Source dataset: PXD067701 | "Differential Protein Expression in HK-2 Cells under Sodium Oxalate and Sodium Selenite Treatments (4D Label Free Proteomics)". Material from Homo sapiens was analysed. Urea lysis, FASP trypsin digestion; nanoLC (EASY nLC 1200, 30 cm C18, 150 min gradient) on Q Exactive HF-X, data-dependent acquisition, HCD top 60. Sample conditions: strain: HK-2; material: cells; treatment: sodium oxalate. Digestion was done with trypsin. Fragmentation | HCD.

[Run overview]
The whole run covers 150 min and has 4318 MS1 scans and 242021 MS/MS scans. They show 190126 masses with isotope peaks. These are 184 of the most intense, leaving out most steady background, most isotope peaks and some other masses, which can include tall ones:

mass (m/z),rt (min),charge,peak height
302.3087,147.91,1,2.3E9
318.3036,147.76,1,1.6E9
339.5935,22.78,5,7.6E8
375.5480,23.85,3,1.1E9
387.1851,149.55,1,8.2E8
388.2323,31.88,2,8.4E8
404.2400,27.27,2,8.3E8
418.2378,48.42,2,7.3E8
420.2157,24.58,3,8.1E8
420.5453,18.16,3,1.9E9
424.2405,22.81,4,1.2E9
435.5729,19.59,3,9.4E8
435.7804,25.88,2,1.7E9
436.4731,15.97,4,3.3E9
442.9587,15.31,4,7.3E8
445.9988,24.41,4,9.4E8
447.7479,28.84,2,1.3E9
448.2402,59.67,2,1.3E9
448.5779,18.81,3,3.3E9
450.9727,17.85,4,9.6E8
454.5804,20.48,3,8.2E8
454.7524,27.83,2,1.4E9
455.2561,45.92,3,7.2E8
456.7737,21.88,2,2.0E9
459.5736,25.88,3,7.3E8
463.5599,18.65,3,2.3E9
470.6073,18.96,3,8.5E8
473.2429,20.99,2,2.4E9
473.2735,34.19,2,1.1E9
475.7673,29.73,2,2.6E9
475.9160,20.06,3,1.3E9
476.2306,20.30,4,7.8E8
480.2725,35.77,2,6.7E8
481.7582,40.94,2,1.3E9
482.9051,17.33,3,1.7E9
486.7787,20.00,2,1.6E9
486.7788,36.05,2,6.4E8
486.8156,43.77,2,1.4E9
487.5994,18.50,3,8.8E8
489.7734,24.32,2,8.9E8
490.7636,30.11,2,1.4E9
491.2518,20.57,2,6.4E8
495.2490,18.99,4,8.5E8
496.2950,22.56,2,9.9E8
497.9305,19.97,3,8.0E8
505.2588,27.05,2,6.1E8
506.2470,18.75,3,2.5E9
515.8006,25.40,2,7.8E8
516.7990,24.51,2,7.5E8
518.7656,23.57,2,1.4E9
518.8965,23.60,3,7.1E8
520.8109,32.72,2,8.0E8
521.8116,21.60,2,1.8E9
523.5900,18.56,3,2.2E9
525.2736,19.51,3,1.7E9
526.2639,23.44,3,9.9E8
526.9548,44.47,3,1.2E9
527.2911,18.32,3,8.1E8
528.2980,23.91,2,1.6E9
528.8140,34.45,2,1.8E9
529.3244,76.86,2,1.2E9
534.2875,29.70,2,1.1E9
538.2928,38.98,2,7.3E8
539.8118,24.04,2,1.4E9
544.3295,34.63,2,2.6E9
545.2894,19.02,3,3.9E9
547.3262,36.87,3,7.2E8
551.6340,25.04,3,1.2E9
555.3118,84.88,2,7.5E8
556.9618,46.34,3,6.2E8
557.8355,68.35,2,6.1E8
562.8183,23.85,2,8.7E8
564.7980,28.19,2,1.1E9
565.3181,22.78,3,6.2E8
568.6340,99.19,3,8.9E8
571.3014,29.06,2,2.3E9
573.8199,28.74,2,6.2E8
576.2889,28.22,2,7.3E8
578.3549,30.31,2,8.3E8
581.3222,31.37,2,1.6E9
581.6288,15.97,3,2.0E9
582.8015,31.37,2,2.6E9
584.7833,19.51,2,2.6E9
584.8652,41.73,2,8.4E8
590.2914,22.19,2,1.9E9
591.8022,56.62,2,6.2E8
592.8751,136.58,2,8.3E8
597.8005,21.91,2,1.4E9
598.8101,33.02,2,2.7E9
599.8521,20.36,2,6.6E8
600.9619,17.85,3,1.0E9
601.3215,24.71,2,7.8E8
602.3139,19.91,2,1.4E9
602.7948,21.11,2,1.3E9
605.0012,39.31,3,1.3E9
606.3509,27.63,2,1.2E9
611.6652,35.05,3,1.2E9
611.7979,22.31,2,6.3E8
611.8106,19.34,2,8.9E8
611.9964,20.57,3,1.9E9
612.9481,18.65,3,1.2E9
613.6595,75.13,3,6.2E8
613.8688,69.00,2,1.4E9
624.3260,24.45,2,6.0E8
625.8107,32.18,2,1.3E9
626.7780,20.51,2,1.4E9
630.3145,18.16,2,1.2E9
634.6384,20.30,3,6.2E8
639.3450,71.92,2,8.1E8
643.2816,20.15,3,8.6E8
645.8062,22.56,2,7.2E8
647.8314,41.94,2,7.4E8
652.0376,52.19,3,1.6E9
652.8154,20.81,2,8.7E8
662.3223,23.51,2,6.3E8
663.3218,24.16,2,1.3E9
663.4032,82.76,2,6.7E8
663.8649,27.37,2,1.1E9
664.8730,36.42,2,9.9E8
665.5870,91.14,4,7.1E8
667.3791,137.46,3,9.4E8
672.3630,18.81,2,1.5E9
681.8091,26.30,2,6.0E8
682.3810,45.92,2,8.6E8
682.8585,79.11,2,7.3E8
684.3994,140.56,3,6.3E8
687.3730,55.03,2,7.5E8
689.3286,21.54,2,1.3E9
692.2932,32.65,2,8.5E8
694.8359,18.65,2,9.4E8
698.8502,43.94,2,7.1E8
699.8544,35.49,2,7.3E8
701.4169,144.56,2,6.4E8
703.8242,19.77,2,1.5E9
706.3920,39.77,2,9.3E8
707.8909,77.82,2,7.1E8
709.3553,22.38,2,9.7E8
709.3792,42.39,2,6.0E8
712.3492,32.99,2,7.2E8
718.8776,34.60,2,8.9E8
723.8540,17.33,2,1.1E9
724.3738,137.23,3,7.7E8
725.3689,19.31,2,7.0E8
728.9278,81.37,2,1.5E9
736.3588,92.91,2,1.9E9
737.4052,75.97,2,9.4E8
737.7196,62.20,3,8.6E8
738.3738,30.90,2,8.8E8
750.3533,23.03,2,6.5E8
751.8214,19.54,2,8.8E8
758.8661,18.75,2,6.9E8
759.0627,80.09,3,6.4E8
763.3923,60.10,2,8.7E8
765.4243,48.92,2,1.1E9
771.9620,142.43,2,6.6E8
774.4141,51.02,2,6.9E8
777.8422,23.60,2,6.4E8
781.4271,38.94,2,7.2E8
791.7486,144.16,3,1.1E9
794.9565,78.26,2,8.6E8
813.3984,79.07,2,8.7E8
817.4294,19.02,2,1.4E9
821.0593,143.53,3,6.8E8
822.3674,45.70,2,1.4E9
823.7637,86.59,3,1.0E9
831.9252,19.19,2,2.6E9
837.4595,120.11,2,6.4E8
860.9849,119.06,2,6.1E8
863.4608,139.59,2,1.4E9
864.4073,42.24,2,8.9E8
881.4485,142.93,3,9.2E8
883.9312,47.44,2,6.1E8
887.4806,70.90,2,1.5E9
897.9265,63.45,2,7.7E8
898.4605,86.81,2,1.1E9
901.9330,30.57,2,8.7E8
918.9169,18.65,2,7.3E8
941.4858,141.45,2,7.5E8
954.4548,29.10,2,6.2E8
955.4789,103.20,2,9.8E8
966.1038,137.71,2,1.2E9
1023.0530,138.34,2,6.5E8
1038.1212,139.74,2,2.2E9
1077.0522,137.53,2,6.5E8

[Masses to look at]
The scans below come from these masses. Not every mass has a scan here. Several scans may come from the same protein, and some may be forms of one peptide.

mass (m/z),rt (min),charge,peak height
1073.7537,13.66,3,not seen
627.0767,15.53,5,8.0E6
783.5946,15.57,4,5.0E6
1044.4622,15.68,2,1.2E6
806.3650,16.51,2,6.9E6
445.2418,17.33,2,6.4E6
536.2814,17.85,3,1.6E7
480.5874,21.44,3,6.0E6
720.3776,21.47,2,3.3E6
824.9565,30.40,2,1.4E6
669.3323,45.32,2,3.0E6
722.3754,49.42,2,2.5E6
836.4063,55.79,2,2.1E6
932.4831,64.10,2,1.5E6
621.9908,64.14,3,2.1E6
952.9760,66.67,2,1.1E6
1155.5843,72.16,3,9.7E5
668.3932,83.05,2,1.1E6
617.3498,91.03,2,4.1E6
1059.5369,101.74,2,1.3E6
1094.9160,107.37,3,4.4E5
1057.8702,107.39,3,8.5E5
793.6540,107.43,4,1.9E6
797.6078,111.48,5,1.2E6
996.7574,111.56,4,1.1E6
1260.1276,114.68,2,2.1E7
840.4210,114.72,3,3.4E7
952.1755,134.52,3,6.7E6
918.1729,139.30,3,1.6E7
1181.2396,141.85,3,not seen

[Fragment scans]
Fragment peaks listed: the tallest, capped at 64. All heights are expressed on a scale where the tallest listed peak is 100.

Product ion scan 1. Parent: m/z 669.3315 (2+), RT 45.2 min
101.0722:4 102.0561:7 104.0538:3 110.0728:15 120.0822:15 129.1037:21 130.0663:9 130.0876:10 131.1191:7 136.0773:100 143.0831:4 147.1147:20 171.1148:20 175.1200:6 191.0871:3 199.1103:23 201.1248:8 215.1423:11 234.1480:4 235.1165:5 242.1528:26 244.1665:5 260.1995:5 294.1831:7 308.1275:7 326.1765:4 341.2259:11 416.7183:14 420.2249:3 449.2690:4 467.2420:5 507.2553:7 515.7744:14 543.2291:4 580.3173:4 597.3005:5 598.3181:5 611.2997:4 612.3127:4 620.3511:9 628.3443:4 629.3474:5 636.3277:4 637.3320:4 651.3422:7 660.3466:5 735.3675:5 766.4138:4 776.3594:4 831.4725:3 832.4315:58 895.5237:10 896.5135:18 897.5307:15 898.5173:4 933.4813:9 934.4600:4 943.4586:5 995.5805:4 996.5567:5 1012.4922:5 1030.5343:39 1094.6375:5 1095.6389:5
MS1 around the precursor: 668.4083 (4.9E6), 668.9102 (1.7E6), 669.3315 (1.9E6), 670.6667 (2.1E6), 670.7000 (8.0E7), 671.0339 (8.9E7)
Peak annotations: {"y1": 147.11, "y2": 234.15, "y3": 420.22, "y4": 507.26, "y5": 620.35, "y6": 735.37, "y7": 832.43, "y7++": 416.72, "y8": 933.48, "y8++": 467.24, "y9": 1030.53, "y9++": 515.77, "y10++": 597.30, "b3": 308.13, "y1-H2O": 129.10, "y1-NH3": 130.09, "internal-PT-CO": 171.11, "internal-PT": 199.11, "internal-IS": 201.12, "internal-PDI": 326.18, "Imm-Y": 136.08}
First choice: SGYPTPDISWSK, 0.99
From: Basement membrane-specific heparan sulfate proteoglycan core protein (HSPG2, P98160)

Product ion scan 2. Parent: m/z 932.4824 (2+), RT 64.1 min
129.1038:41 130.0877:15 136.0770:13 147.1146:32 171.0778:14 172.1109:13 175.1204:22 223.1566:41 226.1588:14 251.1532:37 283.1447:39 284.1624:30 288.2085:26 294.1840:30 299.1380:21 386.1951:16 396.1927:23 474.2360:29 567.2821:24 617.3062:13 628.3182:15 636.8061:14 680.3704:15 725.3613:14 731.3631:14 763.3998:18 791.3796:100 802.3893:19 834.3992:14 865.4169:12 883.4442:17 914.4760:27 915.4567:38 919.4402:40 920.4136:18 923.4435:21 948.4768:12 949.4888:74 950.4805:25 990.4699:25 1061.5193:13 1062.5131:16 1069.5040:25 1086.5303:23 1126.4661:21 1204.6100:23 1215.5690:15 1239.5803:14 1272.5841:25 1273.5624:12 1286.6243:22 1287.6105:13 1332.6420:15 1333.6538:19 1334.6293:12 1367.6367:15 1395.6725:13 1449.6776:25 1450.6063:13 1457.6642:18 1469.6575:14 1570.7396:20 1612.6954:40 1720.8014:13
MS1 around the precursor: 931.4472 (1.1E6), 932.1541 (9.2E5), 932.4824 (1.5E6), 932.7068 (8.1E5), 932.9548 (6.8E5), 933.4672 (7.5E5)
Peak annotations: {"y1": 147.11, "y2": 294.18, "y5": 680.37, "y8": 949.49, "y9": 1086.53, "y10": 1215.57, "y11": 1286.62, "y12": 1449.68, "b8": 915.46, "b13": 1457.66, "b14": 1570.74, "y1-NH3": 130.09, "y9-NH3": 1069.50, "b3-H2O": 284.16, "Imm-Y": 136.08}
First choice: LTSLYAEHPGDC(cam)LIFK, 0.99
From: Mitotic spindle assembly checkpoint protein MAD1 (MAD1L1, Q9Y6D9)

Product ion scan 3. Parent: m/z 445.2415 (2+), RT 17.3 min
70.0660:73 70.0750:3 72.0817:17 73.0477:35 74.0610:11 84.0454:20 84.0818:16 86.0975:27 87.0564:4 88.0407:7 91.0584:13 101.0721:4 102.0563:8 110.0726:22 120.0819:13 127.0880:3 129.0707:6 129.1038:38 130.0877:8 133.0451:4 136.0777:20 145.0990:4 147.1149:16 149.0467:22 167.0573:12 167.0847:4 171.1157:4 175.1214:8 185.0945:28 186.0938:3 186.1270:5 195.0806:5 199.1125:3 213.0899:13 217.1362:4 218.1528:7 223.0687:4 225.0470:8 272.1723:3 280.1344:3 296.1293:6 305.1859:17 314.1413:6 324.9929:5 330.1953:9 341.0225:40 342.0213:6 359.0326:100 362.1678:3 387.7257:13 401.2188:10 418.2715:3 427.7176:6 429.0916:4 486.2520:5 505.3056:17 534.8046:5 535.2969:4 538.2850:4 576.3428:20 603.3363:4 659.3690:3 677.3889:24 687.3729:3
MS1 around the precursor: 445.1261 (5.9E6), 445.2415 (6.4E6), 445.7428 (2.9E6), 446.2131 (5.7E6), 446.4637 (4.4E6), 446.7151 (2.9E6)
Peak annotations: {"y1": 147.11, "y2": 218.15, "y3": 305.19, "y4": 418.27, "y5": 505.31, "y6": 576.34, "y7": 677.39, "y8++": 387.73, "b2": 213.09, "b3": 314.14, "y1-H2O": 129.10, "y1-NH3": 130.09, "y7-H2O++": 330.20, "b2-H2O": 195.08, "b3-H2O": 296.13, "a1": 88.04, "a2": 185.09, "Imm-P": 70.07, "Imm-T": 74.06, "Imm-K-NH3": 84.08, "Imm-L/I": 86.10}
First choice: DPTASISAK, 0.99
From: Non-selective voltage-gated ion channel VDAC2 (VDAC2, P45880)

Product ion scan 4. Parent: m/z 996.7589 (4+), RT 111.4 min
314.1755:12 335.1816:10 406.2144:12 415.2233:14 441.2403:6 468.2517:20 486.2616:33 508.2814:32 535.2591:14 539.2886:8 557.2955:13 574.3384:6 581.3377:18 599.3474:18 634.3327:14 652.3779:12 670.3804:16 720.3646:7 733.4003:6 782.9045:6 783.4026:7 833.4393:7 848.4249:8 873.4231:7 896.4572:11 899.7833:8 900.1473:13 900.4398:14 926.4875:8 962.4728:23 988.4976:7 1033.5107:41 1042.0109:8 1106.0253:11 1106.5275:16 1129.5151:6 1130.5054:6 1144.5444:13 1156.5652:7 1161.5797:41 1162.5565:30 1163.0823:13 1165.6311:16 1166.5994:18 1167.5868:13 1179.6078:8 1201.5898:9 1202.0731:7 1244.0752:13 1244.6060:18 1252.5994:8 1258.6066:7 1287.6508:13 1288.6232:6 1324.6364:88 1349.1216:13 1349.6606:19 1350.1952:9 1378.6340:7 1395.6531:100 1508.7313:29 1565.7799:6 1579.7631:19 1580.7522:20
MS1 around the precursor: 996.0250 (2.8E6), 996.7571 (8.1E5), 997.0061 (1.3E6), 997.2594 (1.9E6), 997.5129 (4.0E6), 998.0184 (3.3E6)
Peak annotations: {"y4": 508.28, "y9": 1129.52, "y18++": 1106.03, "y19++": 1162.56, "y20++": 1244.08, "y22+++": 899.78, "b9": 926.49, "b11": 1156.57, "b21++": 1201.59, "y18++ 13C": 1106.53}
First choice: VLQN(deam)GGDKLETMPLYLEDDIRPDIKDDIYDPTYK, 0.85
From: Stearoyl-CoA desaturase (SCD, O00767)

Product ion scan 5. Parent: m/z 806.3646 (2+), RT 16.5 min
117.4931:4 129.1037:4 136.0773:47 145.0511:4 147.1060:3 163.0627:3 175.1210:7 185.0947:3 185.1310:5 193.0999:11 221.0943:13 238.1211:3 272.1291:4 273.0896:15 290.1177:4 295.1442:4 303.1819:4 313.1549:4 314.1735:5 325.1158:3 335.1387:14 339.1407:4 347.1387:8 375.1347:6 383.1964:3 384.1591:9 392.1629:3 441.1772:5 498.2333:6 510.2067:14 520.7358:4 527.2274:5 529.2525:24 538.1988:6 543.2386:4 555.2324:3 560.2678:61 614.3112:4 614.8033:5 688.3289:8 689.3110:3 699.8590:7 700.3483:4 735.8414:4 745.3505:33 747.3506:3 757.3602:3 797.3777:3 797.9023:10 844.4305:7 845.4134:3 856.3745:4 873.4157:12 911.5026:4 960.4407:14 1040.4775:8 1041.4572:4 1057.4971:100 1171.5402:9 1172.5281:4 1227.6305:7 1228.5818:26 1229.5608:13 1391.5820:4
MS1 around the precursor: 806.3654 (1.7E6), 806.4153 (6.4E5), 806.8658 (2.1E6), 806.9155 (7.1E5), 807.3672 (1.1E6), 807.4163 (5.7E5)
Peak annotations: {"y1": 175.12, "y2": 303.18, "y4": 560.27, "y5": 688.33, "y6": 745.35, "y7": 873.42, "y8": 960.44, "y9": 1057.50, "y9++": 529.25, "y10": 1171.54, "b2": 221.09, "b3": 384.16, "b4": 441.18, "b5": 555.23, "y4-NH3": 543.24, "y7-NH3": 856.37, "y9-NH3": 1040.48, "y9-NH3++": 520.74, "b5-NH3": 538.20, "a2": 193.10, "a5": 527.23, "internal-PS": 185.09, "internal-PSQ-H2O": 295.14, "internal-PSQ": 313.15, "internal-YGN": 335.14, "internal-PSQGQ": 498.23, "Imm-Y": 136.08}
First choice: GYYGNPSQGQPC(cam)QR, 0.99
From: Basement membrane-specific heparan sulfate proteoglycan core protein (HSPG2, P98160)

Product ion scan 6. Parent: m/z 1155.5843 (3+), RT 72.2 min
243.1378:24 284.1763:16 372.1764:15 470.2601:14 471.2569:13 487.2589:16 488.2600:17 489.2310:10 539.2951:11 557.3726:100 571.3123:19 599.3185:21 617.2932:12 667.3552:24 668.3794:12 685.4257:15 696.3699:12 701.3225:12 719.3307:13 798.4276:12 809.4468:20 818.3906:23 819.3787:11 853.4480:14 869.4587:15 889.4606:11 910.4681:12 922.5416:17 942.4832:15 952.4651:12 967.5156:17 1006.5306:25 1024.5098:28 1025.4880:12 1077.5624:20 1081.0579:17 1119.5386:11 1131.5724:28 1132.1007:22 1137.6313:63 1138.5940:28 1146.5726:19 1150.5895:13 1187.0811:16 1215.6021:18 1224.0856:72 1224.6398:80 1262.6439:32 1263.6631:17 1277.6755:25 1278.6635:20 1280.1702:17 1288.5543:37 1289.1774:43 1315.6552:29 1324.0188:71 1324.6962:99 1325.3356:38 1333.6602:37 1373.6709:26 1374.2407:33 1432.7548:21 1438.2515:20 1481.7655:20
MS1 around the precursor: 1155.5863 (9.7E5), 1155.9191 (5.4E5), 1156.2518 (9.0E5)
Peak annotations: {"y2": 284.18, "y3": 470.26, "y6": 798.43, "y7": 869.46, "y8": 1006.53, "y9": 1077.56, "y11": 1262.64, "y12": 1333.66, "y13": 1432.75, "y15++": 853.45, "y16++": 910.47, "y18++": 1024.51, "y19++": 1081.06, "y20++": 1131.57, "y25++": 1373.67, "b2": 243.14, "b7": 719.33, "b8": 818.39, "y12-H2O": 1315.66, "y21-NH3++": 1187.08, "y22-NH3++": 1215.60, "b7-H2O": 701.32}
First choice: IESSSSQVAEGQTLDLNC(cam)LVAGQAHAQVTWHK, 0.99
From: Basement membrane-specific heparan sulfate proteoglycan core protein (HSPG2, P98160)

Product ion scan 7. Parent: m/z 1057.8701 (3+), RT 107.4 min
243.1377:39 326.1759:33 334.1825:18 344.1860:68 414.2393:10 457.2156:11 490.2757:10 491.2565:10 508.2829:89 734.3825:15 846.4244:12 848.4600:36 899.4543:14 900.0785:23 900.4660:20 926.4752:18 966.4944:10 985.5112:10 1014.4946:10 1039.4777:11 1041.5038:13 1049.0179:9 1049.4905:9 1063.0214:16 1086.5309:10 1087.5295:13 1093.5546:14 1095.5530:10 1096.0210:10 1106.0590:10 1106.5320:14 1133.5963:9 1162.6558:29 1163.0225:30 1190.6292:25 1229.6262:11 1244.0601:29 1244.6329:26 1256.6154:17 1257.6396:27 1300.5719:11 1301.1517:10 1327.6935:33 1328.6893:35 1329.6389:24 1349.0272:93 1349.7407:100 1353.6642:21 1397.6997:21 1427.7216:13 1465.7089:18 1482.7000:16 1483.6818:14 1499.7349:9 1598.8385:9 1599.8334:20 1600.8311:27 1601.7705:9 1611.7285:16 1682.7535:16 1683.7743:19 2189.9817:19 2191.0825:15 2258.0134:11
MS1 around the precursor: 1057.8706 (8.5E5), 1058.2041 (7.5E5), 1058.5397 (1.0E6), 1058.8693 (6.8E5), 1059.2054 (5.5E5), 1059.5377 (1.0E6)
Peak annotations: {"y4": 508.28, "y7": 899.45, "y8": 1014.49, "y10": 1257.64, "y15++": 926.48, "y17++": 1041.50, "y18++": 1106.06, "b2": 243.14, "b3": 344.19, "y4-H2O": 490.28, "y4-NH3": 491.26, "y11-NH3": 1353.66, "b3-H2O": 326.18, "b4-H2O": 457.22}
First choice: LETMPLYLEDDIRPDIKDDIYDPTYK, 0.90
From: Stearoyl-CoA desaturase (SCD, O00767)

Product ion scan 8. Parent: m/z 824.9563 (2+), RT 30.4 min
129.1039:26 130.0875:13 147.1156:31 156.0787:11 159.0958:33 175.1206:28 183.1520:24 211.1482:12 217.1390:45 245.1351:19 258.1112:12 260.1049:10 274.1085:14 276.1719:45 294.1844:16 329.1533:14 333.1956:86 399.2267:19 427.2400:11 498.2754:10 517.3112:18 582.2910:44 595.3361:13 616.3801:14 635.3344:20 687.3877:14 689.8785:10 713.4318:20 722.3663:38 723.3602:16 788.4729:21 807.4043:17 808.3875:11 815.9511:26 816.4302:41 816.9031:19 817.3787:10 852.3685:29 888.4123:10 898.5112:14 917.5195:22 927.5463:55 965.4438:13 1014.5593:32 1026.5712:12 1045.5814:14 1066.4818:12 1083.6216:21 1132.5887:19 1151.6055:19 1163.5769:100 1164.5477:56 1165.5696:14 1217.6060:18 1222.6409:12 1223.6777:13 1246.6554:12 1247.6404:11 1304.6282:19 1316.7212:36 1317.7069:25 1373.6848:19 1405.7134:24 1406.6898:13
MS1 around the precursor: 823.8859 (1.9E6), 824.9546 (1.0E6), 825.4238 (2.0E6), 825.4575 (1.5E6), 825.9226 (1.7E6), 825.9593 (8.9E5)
Peak annotations: {"y1": 147.12, "y2": 333.20, "y8": 927.55, "y9": 1014.56, "y10": 1151.61, "y11": 1222.64, "y13++": 689.88, "b6": 427.24, "b7": 498.28, "b8": 635.33, "b9": 722.37, "b14": 1217.61, "b15": 1316.72, "y1-H2O": 129.10, "y1-NH3": 130.09, "precursor-H2O++": 815.95, "precursor-NH3++": 816.43, "internal-PSTL": 399.23, "Imm-W": 159.10}
First choice: AAGAGVAHSPPSTLVWK, 0.99
From: Lamin-B2 (LMNB2, Q03252)

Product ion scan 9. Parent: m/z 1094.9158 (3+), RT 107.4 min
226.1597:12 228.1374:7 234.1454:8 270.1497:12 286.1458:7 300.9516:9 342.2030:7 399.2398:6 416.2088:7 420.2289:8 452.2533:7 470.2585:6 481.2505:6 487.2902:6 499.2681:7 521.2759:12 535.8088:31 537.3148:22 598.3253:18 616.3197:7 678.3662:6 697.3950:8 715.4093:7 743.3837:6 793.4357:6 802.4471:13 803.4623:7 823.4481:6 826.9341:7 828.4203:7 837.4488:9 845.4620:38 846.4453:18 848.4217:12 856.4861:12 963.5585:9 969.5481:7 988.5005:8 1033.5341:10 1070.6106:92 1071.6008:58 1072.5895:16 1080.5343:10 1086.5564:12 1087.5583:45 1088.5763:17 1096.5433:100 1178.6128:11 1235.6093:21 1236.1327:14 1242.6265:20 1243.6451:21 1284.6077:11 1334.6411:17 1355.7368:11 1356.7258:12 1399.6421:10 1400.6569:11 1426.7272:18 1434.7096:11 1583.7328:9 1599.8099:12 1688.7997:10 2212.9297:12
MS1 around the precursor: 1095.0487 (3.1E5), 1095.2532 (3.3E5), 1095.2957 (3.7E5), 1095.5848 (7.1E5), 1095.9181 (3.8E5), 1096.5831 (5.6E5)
Peak annotations: {"y2": 234.15, "y3": 420.23, "y4": 521.28, "y7": 845.46, "y9": 1070.61, "y9++": 535.81, "y11": 1242.63, "y12": 1355.74, "y12++": 678.37, "y17++": 988.50, "b4": 416.21, "b6": 616.32, "b7": 715.41, "y7-NH3": 828.42, "b3-H2O": 270.15, "b6-H2O": 598.33, "b7-H2O": 697.40}
First choice: TSVQTVVVGHAVEFEC(cam)LALGDPKPQVTWSK, 0.90
From: Basement membrane-specific heparan sulfate proteoglycan core protein (HSPG2, P98160)

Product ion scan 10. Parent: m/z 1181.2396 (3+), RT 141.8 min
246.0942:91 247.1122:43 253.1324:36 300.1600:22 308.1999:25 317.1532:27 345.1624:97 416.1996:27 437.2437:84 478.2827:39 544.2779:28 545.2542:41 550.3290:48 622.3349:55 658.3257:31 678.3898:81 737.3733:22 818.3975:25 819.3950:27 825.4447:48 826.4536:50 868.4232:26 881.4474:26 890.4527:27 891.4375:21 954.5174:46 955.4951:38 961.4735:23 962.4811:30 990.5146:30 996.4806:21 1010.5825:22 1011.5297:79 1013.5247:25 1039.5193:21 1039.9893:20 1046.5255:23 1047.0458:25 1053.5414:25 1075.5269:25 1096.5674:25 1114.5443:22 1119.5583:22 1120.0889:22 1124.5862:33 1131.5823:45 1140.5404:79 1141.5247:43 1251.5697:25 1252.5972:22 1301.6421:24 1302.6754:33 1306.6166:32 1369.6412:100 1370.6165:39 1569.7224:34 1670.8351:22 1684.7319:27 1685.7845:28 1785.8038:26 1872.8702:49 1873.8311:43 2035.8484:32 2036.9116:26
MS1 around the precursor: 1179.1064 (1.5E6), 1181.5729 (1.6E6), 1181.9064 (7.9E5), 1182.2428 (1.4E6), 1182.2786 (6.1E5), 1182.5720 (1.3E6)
Peak annotations: {"y2": 253.13, "y4": 478.28, "y6": 622.33, "y7": 737.37, "y9": 996.48, "y11": 1140.54, "y13": 1369.64, "y15": 1569.72, "y16": 1684.73, "y17": 1785.80, "y18": 1872.87, "b2": 246.09, "b3": 345.16, "b4": 416.20, "b6": 658.33, "b12": 1306.62, "y12-NH3": 1251.57, "internal-VAE": 300.16}
First choice: NMVAELSSVFLDSLYSTDTVTQGSQMN(deam)GSPKPH, 0.90
From: Sphingosine-1-phosphate lyase 1 (SGPL1, O95470)

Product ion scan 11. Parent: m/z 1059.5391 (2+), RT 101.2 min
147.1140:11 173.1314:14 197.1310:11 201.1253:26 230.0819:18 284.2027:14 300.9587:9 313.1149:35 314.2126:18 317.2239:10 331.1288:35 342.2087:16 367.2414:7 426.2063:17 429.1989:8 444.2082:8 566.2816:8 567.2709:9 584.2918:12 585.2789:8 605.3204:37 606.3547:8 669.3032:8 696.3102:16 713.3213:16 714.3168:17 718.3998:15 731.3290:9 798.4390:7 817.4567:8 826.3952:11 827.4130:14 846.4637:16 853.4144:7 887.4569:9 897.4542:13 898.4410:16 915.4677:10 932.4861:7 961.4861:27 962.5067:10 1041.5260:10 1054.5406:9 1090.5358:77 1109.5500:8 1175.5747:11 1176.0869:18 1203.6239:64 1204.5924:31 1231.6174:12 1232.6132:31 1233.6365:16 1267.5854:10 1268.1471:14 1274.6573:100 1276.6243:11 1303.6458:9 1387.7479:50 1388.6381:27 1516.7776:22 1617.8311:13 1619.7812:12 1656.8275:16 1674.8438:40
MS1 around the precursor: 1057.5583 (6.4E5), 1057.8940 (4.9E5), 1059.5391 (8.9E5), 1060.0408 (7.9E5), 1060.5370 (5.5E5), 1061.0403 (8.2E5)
Peak annotations: {"y1": 147.11, "y3": 317.22, "y5": 605.32, "y6": 718.40, "y7": 846.46, "y8": 961.49, "y9": 1090.54, "y10": 1203.62, "y11": 1274.66, "y12": 1387.75, "y13": 1516.78, "y14": 1617.83, "y15": 1674.84, "b2": 230.08, "b3": 331.13, "b4": 444.21, "b7": 731.33, "b9": 915.47, "y15-H2O": 1656.83, "b3-H2O": 313.11, "b4-H2O": 426.21, "b7-H2O": 713.32, "b8-H2O": 826.40, "b9-H2O": 897.45, "b9-NH3": 898.44, "a9": 887.46}
First choice: DNTLGTEIAIEDQIC(cam)QGLK, 0.99
From: Non-selective voltage-gated ion channel VDAC2 (VDAC2, P45880)

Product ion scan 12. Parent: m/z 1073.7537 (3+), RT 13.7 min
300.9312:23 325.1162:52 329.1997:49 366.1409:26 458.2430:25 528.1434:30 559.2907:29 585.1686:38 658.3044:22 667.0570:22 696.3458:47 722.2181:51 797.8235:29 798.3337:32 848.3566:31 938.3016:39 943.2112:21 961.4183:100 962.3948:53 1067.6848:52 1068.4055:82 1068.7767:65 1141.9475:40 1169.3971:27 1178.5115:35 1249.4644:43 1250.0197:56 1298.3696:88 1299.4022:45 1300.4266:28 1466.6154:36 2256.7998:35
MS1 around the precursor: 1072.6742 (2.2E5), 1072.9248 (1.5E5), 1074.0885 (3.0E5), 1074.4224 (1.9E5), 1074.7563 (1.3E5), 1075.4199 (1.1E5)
Peak annotations: {"y3": 329.20, "y4": 458.24, "y5": 559.29, "y6": 696.35, "y10": 1178.51, "y12": 1466.62, "y14++": 797.82, "y15++": 848.36, "y17++": 961.42, "b4": 528.14, "b5": 585.17, "b6": 722.22, "b8": 938.30}
First choice: C(pyrocam)SC(cam)HGHSEAC(cam)EPETGAC(cam)QGC(cam)QHHTEGPR, 0.35
From: Basement membrane-specific heparan sulfate proteoglycan core protein (HSPG2, P98160), if the peptide is right

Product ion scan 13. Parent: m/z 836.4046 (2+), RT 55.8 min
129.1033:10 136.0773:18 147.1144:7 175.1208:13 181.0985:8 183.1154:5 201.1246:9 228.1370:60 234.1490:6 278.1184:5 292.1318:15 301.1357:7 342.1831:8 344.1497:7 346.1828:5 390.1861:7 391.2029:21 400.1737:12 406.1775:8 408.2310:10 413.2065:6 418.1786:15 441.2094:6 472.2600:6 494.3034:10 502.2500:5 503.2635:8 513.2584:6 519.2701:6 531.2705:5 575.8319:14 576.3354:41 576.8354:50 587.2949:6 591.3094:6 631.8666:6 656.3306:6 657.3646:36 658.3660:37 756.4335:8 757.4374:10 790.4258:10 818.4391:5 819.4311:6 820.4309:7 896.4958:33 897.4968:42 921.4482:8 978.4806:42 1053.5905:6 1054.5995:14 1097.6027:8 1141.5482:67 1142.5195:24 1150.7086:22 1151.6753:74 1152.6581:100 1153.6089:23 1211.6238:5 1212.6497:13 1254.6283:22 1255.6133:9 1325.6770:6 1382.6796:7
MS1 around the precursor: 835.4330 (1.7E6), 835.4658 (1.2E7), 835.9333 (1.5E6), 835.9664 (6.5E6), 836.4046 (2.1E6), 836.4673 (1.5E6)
Peak annotations: {"y1": 175.12, "y5": 591.31, "y7": 790.43, "y8": 921.45, "y9": 978.48, "y10": 1141.55, "y11": 1254.63, "y12": 1325.68, "y13": 1382.68, "b5": 418.18, "b6": 531.27, "y4-H2O": 472.26, "b5-H2O": 400.17, "b6-H2O": 513.26, "a5": 390.19, "Imm-Y": 136.08}
First choice: TGMGAIYGMAQTTVDR, 0.99
From: Sphingosine-1-phosphate lyase 1 (SGPL1, O95470)

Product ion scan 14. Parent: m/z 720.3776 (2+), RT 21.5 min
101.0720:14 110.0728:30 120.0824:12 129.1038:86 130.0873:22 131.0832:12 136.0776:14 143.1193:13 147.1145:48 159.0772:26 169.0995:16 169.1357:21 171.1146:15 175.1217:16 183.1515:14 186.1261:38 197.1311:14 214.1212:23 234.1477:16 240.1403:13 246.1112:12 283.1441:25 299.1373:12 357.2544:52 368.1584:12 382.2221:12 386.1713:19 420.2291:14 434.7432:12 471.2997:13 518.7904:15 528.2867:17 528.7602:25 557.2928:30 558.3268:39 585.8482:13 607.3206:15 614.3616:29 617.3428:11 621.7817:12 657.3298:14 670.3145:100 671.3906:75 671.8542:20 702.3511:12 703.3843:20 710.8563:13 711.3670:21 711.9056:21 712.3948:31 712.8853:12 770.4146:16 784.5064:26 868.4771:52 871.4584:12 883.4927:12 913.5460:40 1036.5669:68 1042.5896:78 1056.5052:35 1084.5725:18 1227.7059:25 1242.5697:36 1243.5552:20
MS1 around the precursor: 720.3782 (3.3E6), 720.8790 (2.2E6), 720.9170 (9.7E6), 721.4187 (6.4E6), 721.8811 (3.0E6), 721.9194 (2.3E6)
Peak annotations: {"y1": 147.11, "y2": 234.15, "y3": 420.23, "y4": 557.29, "y7": 868.48, "y7++": 434.74, "y9": 1036.57, "y9++": 518.79, "b2": 159.08, "y1-H2O": 129.10, "y1-NH3": 130.09, "b4-H2O": 299.14, "b5-H2O": 386.17, "a2": 131.08, "precursor-H2O++": 711.37, "internal-TGS": 246.11, "Imm-H": 110.07}
First choice: SATGSPAPTIHWSK, 0.99
From: Basement membrane-specific heparan sulfate proteoglycan core protein (HSPG2, P98160)

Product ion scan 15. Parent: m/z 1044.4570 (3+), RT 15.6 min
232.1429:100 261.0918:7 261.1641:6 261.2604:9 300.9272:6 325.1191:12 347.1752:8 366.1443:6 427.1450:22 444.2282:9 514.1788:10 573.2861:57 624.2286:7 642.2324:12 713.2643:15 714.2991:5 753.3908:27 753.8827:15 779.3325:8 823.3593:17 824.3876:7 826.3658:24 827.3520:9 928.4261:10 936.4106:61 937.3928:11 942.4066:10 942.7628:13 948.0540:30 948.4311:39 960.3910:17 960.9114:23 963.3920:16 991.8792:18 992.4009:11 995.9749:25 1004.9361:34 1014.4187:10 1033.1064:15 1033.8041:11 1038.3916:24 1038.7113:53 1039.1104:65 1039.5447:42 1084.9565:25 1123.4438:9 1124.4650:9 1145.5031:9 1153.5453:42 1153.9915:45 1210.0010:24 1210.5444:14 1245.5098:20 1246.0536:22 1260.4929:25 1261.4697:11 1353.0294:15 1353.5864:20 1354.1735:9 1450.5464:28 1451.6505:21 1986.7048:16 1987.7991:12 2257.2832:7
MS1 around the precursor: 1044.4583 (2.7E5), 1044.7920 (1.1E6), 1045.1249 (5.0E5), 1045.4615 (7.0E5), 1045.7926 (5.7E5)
Peak annotations: {"y2": 232.14, "y4": 444.23, "y10++": 573.29, "y15++": 823.36, "y17++": 936.41, "y18++": 1004.94, "y19++": 1084.96, "b3": 427.15, "b4": 514.18, "b5": 642.23, "b6": 713.26, "b7": 826.37, "b8": 963.39, "b9": 1123.44, "b10": 1260.49, "b13++": 779.33, "b5-H2O": 624.23}
First choice: C(cam)EHSQALHC(cam)HPEAC(cam)GPDATC(cam)VNRPDGR, 0.99
From: Basement membrane-specific heparan sulfate proteoglycan core protein (HSPG2, P98160)

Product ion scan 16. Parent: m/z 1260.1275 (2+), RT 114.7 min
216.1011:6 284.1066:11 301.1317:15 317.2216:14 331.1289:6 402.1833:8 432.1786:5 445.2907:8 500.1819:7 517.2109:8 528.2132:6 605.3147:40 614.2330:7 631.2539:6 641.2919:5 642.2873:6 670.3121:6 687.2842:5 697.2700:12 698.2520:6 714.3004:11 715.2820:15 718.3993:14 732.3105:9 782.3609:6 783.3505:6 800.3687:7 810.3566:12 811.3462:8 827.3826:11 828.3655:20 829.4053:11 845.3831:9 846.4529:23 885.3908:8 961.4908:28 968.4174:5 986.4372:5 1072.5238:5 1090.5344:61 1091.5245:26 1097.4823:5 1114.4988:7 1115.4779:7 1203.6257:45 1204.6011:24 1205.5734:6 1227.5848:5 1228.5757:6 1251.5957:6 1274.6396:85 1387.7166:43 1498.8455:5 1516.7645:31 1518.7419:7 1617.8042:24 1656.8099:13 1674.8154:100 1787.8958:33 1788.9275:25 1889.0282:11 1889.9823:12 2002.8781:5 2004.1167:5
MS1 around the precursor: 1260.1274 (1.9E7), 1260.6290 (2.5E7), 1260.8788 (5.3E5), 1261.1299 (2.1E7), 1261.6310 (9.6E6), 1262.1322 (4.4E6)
Relative to scan 11, this peptide measures about 401.18 Da heavier. Shared peaks include scan 11's y7, y8, y9, y10, y11, y13, y14 and y15. Moved by the same mass: that scan's b2 to 631.25 (b5 here), b3 to 732.31 (b6 here), b4 to 845.38 (b7 here).
Peak annotations: {"y3": 317.22, "y5": 605.31, "y6": 718.40, "y7": 846.45, "y8": 961.49, "y9": 1090.53, "y10": 1203.63, "y11": 1274.64, "y12": 1387.72, "y13": 1516.76, "y14": 1617.80, "y15": 1674.82, "y16": 1787.90, "b2": 301.13, "b3": 402.18, "b4": 517.21, "b5": 631.25, "b6": 732.31, "b7": 845.38, "y9-H2O": 1072.52, "y15-H2O": 1656.81, "y15-NH3++": 829.41, "b2-NH3": 284.11, "b4-NH3": 500.18, "b5-NH3": 614.23, "b6-H2O": 714.30, "b6-NH3": 715.28, "b7-H2O": 827.38, "b7-NH3": 828.37, "b8-NH3": 885.39, "b9-NH3": 986.44, "b10-H2O": 1114.50, "b10-NH3": 1115.48, "b11-H2O": 1227.58, "b11-NH3": 1228.58, "precursor-NH3++": 1251.60, "internal-NT": 216.10, "internal-NTD": 331.13, "internal-TDNT": 432.18}
First choice: WNTDNTLGTEIAIEDQIC(cam)QGLK, 0.99
From: Non-selective voltage-gated ion channel VDAC2 (VDAC2, P45880)

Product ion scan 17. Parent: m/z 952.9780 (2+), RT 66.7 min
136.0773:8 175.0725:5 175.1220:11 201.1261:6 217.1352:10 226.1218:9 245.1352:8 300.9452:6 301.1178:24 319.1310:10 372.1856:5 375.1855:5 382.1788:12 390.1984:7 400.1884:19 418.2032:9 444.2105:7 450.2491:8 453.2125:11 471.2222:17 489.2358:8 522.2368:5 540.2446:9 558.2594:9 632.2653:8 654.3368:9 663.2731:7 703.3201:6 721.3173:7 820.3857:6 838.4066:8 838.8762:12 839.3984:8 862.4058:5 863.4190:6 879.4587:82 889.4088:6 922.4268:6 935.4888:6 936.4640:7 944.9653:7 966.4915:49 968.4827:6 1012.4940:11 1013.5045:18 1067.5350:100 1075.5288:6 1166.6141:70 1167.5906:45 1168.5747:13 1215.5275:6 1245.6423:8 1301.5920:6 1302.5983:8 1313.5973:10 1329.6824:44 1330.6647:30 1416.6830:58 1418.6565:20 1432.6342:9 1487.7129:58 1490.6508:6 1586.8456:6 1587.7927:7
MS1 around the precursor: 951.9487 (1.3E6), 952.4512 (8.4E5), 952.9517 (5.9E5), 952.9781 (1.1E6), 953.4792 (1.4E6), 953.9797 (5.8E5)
Peak annotations: {"y1": 175.12, "y3": 450.25, "y5": 654.34, "y7": 879.46, "y8": 966.49, "y9": 1067.54, "y10": 1166.61, "y11": 1329.68, "y12": 1416.68, "y13": 1487.71, "y14": 1586.85, "b2": 175.07, "b4": 319.13, "b5": 418.20, "b6": 489.24, "b9": 838.41, "y7-NH3": 862.41, "b4-H2O": 301.12, "b5-H2O": 400.19, "b6-H2O": 471.22, "b7-H2O": 558.26, "b8-H2O": 721.32, "b9-H2O": 820.39, "internal-VT": 201.13, "internal-PQ": 226.12, "Imm-Y": 136.08}
First choice: SSGSVASYVTSPQGFQFR, 0.99
From: Basement membrane-specific heparan sulfate proteoglycan core protein (HSPG2, P98160)

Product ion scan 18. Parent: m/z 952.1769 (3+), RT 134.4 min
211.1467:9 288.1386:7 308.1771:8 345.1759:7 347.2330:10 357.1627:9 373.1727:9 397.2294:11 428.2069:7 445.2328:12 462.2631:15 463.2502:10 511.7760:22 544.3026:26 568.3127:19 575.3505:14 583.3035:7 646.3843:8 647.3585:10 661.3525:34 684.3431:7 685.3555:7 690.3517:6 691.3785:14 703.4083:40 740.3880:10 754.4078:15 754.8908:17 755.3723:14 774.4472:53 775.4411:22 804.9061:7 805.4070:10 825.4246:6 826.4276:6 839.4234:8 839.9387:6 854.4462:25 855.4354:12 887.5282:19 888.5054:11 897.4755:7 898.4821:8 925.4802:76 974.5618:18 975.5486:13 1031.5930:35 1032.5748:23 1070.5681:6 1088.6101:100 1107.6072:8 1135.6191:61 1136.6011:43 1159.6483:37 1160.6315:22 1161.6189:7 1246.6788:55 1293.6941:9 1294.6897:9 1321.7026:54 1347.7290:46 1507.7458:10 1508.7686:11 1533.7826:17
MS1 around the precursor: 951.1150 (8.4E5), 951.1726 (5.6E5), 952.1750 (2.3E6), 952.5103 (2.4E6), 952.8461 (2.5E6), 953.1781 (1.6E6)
Peak annotations: no assignments
First choice: no reliable match

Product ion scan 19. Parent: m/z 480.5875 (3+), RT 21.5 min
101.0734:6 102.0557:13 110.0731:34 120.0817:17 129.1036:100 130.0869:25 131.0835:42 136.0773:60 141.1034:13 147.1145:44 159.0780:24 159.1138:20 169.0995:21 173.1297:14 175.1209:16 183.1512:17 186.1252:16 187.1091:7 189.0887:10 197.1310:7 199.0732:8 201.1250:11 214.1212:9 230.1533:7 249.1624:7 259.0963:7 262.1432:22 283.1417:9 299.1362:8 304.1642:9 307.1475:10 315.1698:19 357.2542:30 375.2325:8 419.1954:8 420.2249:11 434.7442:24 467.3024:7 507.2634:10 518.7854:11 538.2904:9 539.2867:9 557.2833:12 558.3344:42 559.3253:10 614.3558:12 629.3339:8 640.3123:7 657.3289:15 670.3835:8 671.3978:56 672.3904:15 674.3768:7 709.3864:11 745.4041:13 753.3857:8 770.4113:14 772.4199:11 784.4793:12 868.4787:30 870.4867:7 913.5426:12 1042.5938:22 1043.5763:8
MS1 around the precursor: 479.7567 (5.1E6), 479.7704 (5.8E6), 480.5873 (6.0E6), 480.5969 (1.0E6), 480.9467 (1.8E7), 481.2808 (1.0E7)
The same neutral mass as scan 14, in a different charge state and at about the same time. The peaks in common include scan 14's b2, y1, y3, y4, y7, y7++ and y9++.
Peak annotations: {"y1": 147.11, "y3": 420.22, "y4": 557.28, "y5": 670.38, "y7": 868.48, "y7++": 434.74, "y9++": 518.79, "b2": 159.08, "y1-H2O": 129.10, "y1-NH3": 130.09, "y4-H2O": 539.29, "b4-H2O": 299.14, "a2": 131.08, "Imm-H": 110.07}
First choice: SATGSPAPTIHWSK, 0.90
From: Basement membrane-specific heparan sulfate proteoglycan core protein (HSPG2, P98160)

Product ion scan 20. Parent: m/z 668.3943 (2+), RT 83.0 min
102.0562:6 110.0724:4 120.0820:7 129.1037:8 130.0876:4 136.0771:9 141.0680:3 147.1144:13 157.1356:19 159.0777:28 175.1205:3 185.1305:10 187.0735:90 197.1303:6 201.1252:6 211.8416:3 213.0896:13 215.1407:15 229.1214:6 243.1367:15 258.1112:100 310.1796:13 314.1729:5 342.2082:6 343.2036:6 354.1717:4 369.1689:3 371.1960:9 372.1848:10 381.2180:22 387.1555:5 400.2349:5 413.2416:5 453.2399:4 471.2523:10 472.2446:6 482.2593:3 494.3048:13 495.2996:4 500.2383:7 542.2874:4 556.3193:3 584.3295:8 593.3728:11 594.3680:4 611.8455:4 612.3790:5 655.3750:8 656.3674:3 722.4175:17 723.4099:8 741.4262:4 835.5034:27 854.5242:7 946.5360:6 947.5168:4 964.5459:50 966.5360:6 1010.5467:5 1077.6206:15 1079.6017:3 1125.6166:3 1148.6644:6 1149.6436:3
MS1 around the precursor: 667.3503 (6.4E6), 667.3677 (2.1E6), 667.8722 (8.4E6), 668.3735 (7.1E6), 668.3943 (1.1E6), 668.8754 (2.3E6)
Peak annotations: {"y1": 175.12, "y3": 400.23, "y5": 612.38, "y6": 741.43, "y7": 854.52, "y10": 1125.62, "y11++": 611.85, "b5": 482.26, "y6-H2O": 723.41, "Imm-E": 102.06}
First choice: IPDGVLELVPQR, 0.80
From: Basement membrane-specific heparan sulfate proteoglycan core protein (HSPG2, P98160), if the peptide is right

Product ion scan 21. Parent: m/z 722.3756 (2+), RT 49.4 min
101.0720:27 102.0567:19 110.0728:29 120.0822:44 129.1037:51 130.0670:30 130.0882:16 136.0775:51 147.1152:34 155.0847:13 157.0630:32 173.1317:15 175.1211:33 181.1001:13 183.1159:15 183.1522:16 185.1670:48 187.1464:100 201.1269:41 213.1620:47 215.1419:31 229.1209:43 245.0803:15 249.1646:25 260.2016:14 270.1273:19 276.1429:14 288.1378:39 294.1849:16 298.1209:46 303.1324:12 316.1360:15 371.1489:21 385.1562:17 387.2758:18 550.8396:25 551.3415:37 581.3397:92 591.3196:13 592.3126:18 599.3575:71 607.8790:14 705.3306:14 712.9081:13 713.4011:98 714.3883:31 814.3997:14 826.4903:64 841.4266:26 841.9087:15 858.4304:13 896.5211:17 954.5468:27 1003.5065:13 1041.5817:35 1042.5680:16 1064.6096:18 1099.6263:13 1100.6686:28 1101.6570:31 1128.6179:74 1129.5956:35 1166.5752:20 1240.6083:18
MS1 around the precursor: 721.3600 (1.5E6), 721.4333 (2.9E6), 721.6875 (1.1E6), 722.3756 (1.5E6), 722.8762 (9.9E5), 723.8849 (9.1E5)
Peak annotations: {"y1": 175.12, "y3": 387.28, "y5": 599.36, "y6": 713.40, "y7": 826.49, "y8": 954.55, "y9": 1041.58, "y10": 1128.62, "b2": 316.14, "b2-H2O": 298.12, "b3-H2O": 385.16, "a1": 102.06, "a2": 288.14, "internal-SSQ": 303.13, "Imm-Q": 101.07}
First choice: EWSSQINPDLVR, 0.99
From: Glutamate--cysteine ligase regulatory subunit (GCLM, P48507)

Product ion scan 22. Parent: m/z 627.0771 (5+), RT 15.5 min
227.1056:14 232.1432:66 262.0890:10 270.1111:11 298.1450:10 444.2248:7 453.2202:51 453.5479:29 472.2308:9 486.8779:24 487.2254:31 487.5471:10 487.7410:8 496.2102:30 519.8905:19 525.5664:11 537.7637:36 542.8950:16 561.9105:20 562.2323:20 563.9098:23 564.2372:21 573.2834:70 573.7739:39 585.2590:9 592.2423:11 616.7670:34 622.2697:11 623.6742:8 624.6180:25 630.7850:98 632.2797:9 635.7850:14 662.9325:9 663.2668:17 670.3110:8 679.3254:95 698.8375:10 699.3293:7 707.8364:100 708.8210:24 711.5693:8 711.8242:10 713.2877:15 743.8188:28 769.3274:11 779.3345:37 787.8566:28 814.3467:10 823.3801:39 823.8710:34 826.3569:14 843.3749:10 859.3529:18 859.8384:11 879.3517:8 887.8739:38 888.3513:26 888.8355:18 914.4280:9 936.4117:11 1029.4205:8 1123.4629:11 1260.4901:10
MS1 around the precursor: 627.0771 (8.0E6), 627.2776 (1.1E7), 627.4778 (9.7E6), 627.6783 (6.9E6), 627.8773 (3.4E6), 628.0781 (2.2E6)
Same neutral mass as scan 15, in a different charge state and at about the same time. The peaks in common include that scan's b7, b9, b10, b13++, y2, y4, y10++ and y17++.
Peak annotations: {"y2": 232.14, "y4": 444.22, "y9++": 537.76, "y10++": 573.28, "y11++": 630.79, "y12++": 679.33, "y12+++": 453.22, "y13++": 707.84, "y13+++": 472.23, "y14++": 787.86, "y14+++": 525.57, "y15++": 823.38, "y16++": 887.87, "y17++": 936.41, "y17+++": 624.62, "y20+++": 769.33, "b6": 713.29, "b7": 826.36, "b9": 1123.46, "b9++": 562.23, "b10": 1260.49, "b12++": 743.82, "b12+++": 496.21, "b13++": 779.33, "b13+++": 519.89, "b14++": 859.35, "b15+++": 592.24, "b17+++": 662.93, "b18++": 1029.42, "y11-NH3++": 622.27, "y12-H2O++": 670.31, "y13-H2O++": 698.84, "y13-NH3++": 699.33, "y15-H2O++": 814.35, "b15-NH3++": 879.35, "a2": 262.09, "precursor-NH3^5": 623.67, "internal-PE": 227.11, "internal-GPD": 270.11, "internal-PEA": 298.15, "b17+++ 13C": 663.27}
First choice: C(cam)EHSQALHC(cam)HPEAC(cam)GPDATC(cam)VNRPDGR, 0.99
From: Basement membrane-specific heparan sulfate proteoglycan core protein (HSPG2, P98160)

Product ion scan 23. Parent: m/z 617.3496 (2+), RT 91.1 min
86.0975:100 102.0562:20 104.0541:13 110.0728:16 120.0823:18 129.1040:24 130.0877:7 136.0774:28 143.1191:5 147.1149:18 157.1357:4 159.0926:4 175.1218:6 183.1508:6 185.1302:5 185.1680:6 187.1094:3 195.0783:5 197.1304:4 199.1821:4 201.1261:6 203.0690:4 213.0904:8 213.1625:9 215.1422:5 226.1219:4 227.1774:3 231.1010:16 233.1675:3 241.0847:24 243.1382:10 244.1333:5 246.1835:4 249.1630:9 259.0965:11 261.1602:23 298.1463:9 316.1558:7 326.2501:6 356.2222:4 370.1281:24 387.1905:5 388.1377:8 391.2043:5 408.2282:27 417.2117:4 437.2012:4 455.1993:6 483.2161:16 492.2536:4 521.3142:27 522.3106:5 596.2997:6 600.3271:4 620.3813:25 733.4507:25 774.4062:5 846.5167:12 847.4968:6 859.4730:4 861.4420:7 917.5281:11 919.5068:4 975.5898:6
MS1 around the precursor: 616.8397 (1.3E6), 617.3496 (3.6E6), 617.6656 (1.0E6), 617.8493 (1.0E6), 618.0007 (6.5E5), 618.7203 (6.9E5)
Peak annotations: {"y1": 147.11, "y2": 261.16, "y3": 408.23, "y4": 521.31, "y5": 620.38, "y6": 733.45, "y8": 975.59, "b2": 259.10, "b3": 388.14, "y1-H2O": 129.10, "y1-NH3": 130.09, "y2-NH3": 244.13, "y3-NH3": 391.20, "b2-H2O": 241.08, "b3-H2O": 370.13, "b4-H2O": 483.22, "b5-H2O": 596.30, "a1": 102.06, "a2": 231.10, "internal-LV-CO": 185.17, "internal-LL-CO": 199.18, "internal-LV": 213.16, "internal-EL-CO": 215.14, "internal-LL": 227.18, "internal-EL": 243.14, "internal-ELL": 356.22, "Imm-L/I": 86.10, "Imm-F": 120.08}
First choice: EEELLVIFNK, 0.99
From: Cell growth-regulating nucleolar protein (LYAR, Q9NX58)

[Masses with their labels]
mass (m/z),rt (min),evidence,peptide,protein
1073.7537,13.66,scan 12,C(pyrocam)SC(cam)HGHSEAC(cam)EPETGAC(cam)QGC(cam)QHHTEGPR (only a guess),"HSPG2, if the peptide is right"
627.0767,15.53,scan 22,C(cam)EHSQALHC(cam)HPEAC(cam)GPDATC(cam)VNRPDGR,HSPG2
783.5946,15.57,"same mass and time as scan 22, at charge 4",C(cam)EHSQALHC(cam)HPEAC(cam)GPDATC(cam)VNRPDGR,HSPG2
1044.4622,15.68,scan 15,C(cam)EHSQALHC(cam)HPEAC(cam)GPDATC(cam)VNRPDGR,HSPG2
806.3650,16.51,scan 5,GYYGNPSQGQPC(cam)QR,HSPG2
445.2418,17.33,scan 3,DPTASISAK,VDAC2
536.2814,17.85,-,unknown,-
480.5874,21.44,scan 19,SATGSPAPTIHWSK,HSPG2
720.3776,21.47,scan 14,SATGSPAPTIHWSK,HSPG2
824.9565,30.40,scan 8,AAGAGVAHSPPSTLVWK,LMNB2
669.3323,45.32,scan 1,SGYPTPDISWSK,HSPG2
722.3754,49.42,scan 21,EWSSQINPDLVR,GCLM
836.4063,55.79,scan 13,TGMGAIYGMAQTTVDR,SGPL1
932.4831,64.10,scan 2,LTSLYAEHPGDC(cam)LIFK,MAD1L1
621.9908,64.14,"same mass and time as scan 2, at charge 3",LTSLYAEHPGDC(cam)LIFK,MAD1L1
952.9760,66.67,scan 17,SSGSVASYVTSPQGFQFR,HSPG2
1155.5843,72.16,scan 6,IESSSSQVAEGQTLDLNC(cam)LVAGQAHAQVTWHK,HSPG2
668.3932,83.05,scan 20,IPDGVLELVPQR (uncertain),"HSPG2, if the peptide is right"
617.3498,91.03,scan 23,EEELLVIFNK,LYAR
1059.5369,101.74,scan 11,DNTLGTEIAIEDQIC(cam)QGLK,VDAC2
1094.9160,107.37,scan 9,TSVQTVVVGHAVEFEC(cam)LALGDPKPQVTWSK,HSPG2
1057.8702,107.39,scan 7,LETMPLYLEDDIRPDIKDDIYDPTYK,SCD
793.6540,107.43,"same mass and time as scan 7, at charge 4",LETMPLYLEDDIRPDIKDDIYDPTYK,SCD
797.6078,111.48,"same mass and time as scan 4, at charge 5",VLQN(deam)GGDKLETMPLYLEDDIRPDIKDDIYDPTYK,SCD
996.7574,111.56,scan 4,VLQN(deam)GGDKLETMPLYLEDDIRPDIKDDIYDPTYK,SCD
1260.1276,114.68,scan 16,WNTDNTLGTEIAIEDQIC(cam)QGLK,VDAC2
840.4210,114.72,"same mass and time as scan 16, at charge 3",WNTDNTLGTEIAIEDQIC(cam)QGLK,VDAC2
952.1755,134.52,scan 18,unknown,-
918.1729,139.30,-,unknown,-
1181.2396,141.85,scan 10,NMVAELSSVFLDSLYSTDTVTQGSQMN(deam)GSPKPH,SGPL1

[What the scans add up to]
- Scans 1, 5, 6, 9, 14, 15, 17, 19 and 22: 7 peptides of Basement membrane-specific heparan sulfate proteoglycan core protein (HSPG2, P98160). These scans cover residues 170-187, 1252-1265, 2441-2472, 3234-3247, 3495-3524, 3599-3610 and 3880-3906 of its 4391 residues. Scans 12 and 20 may belong here too.
- Scans 3, 11 and 16: 3 peptides of Non-selective voltage-gated ion channel VDAC2 (VDAC2, P45880). These scans cover residues 86-107 and 239-247 of its 294 residues.
- Scans 4 and 7: 2 peptides of Stearoyl-CoA desaturase (SCD, O00767). These scans cover residues 27-60 of its 359 residues.
- Scans 10 and 13: 2 peptides of Sphingosine-1-phosphate lyase 1 (SGPL1, O95470). These scans cover residues 520-568 of its 568 residues.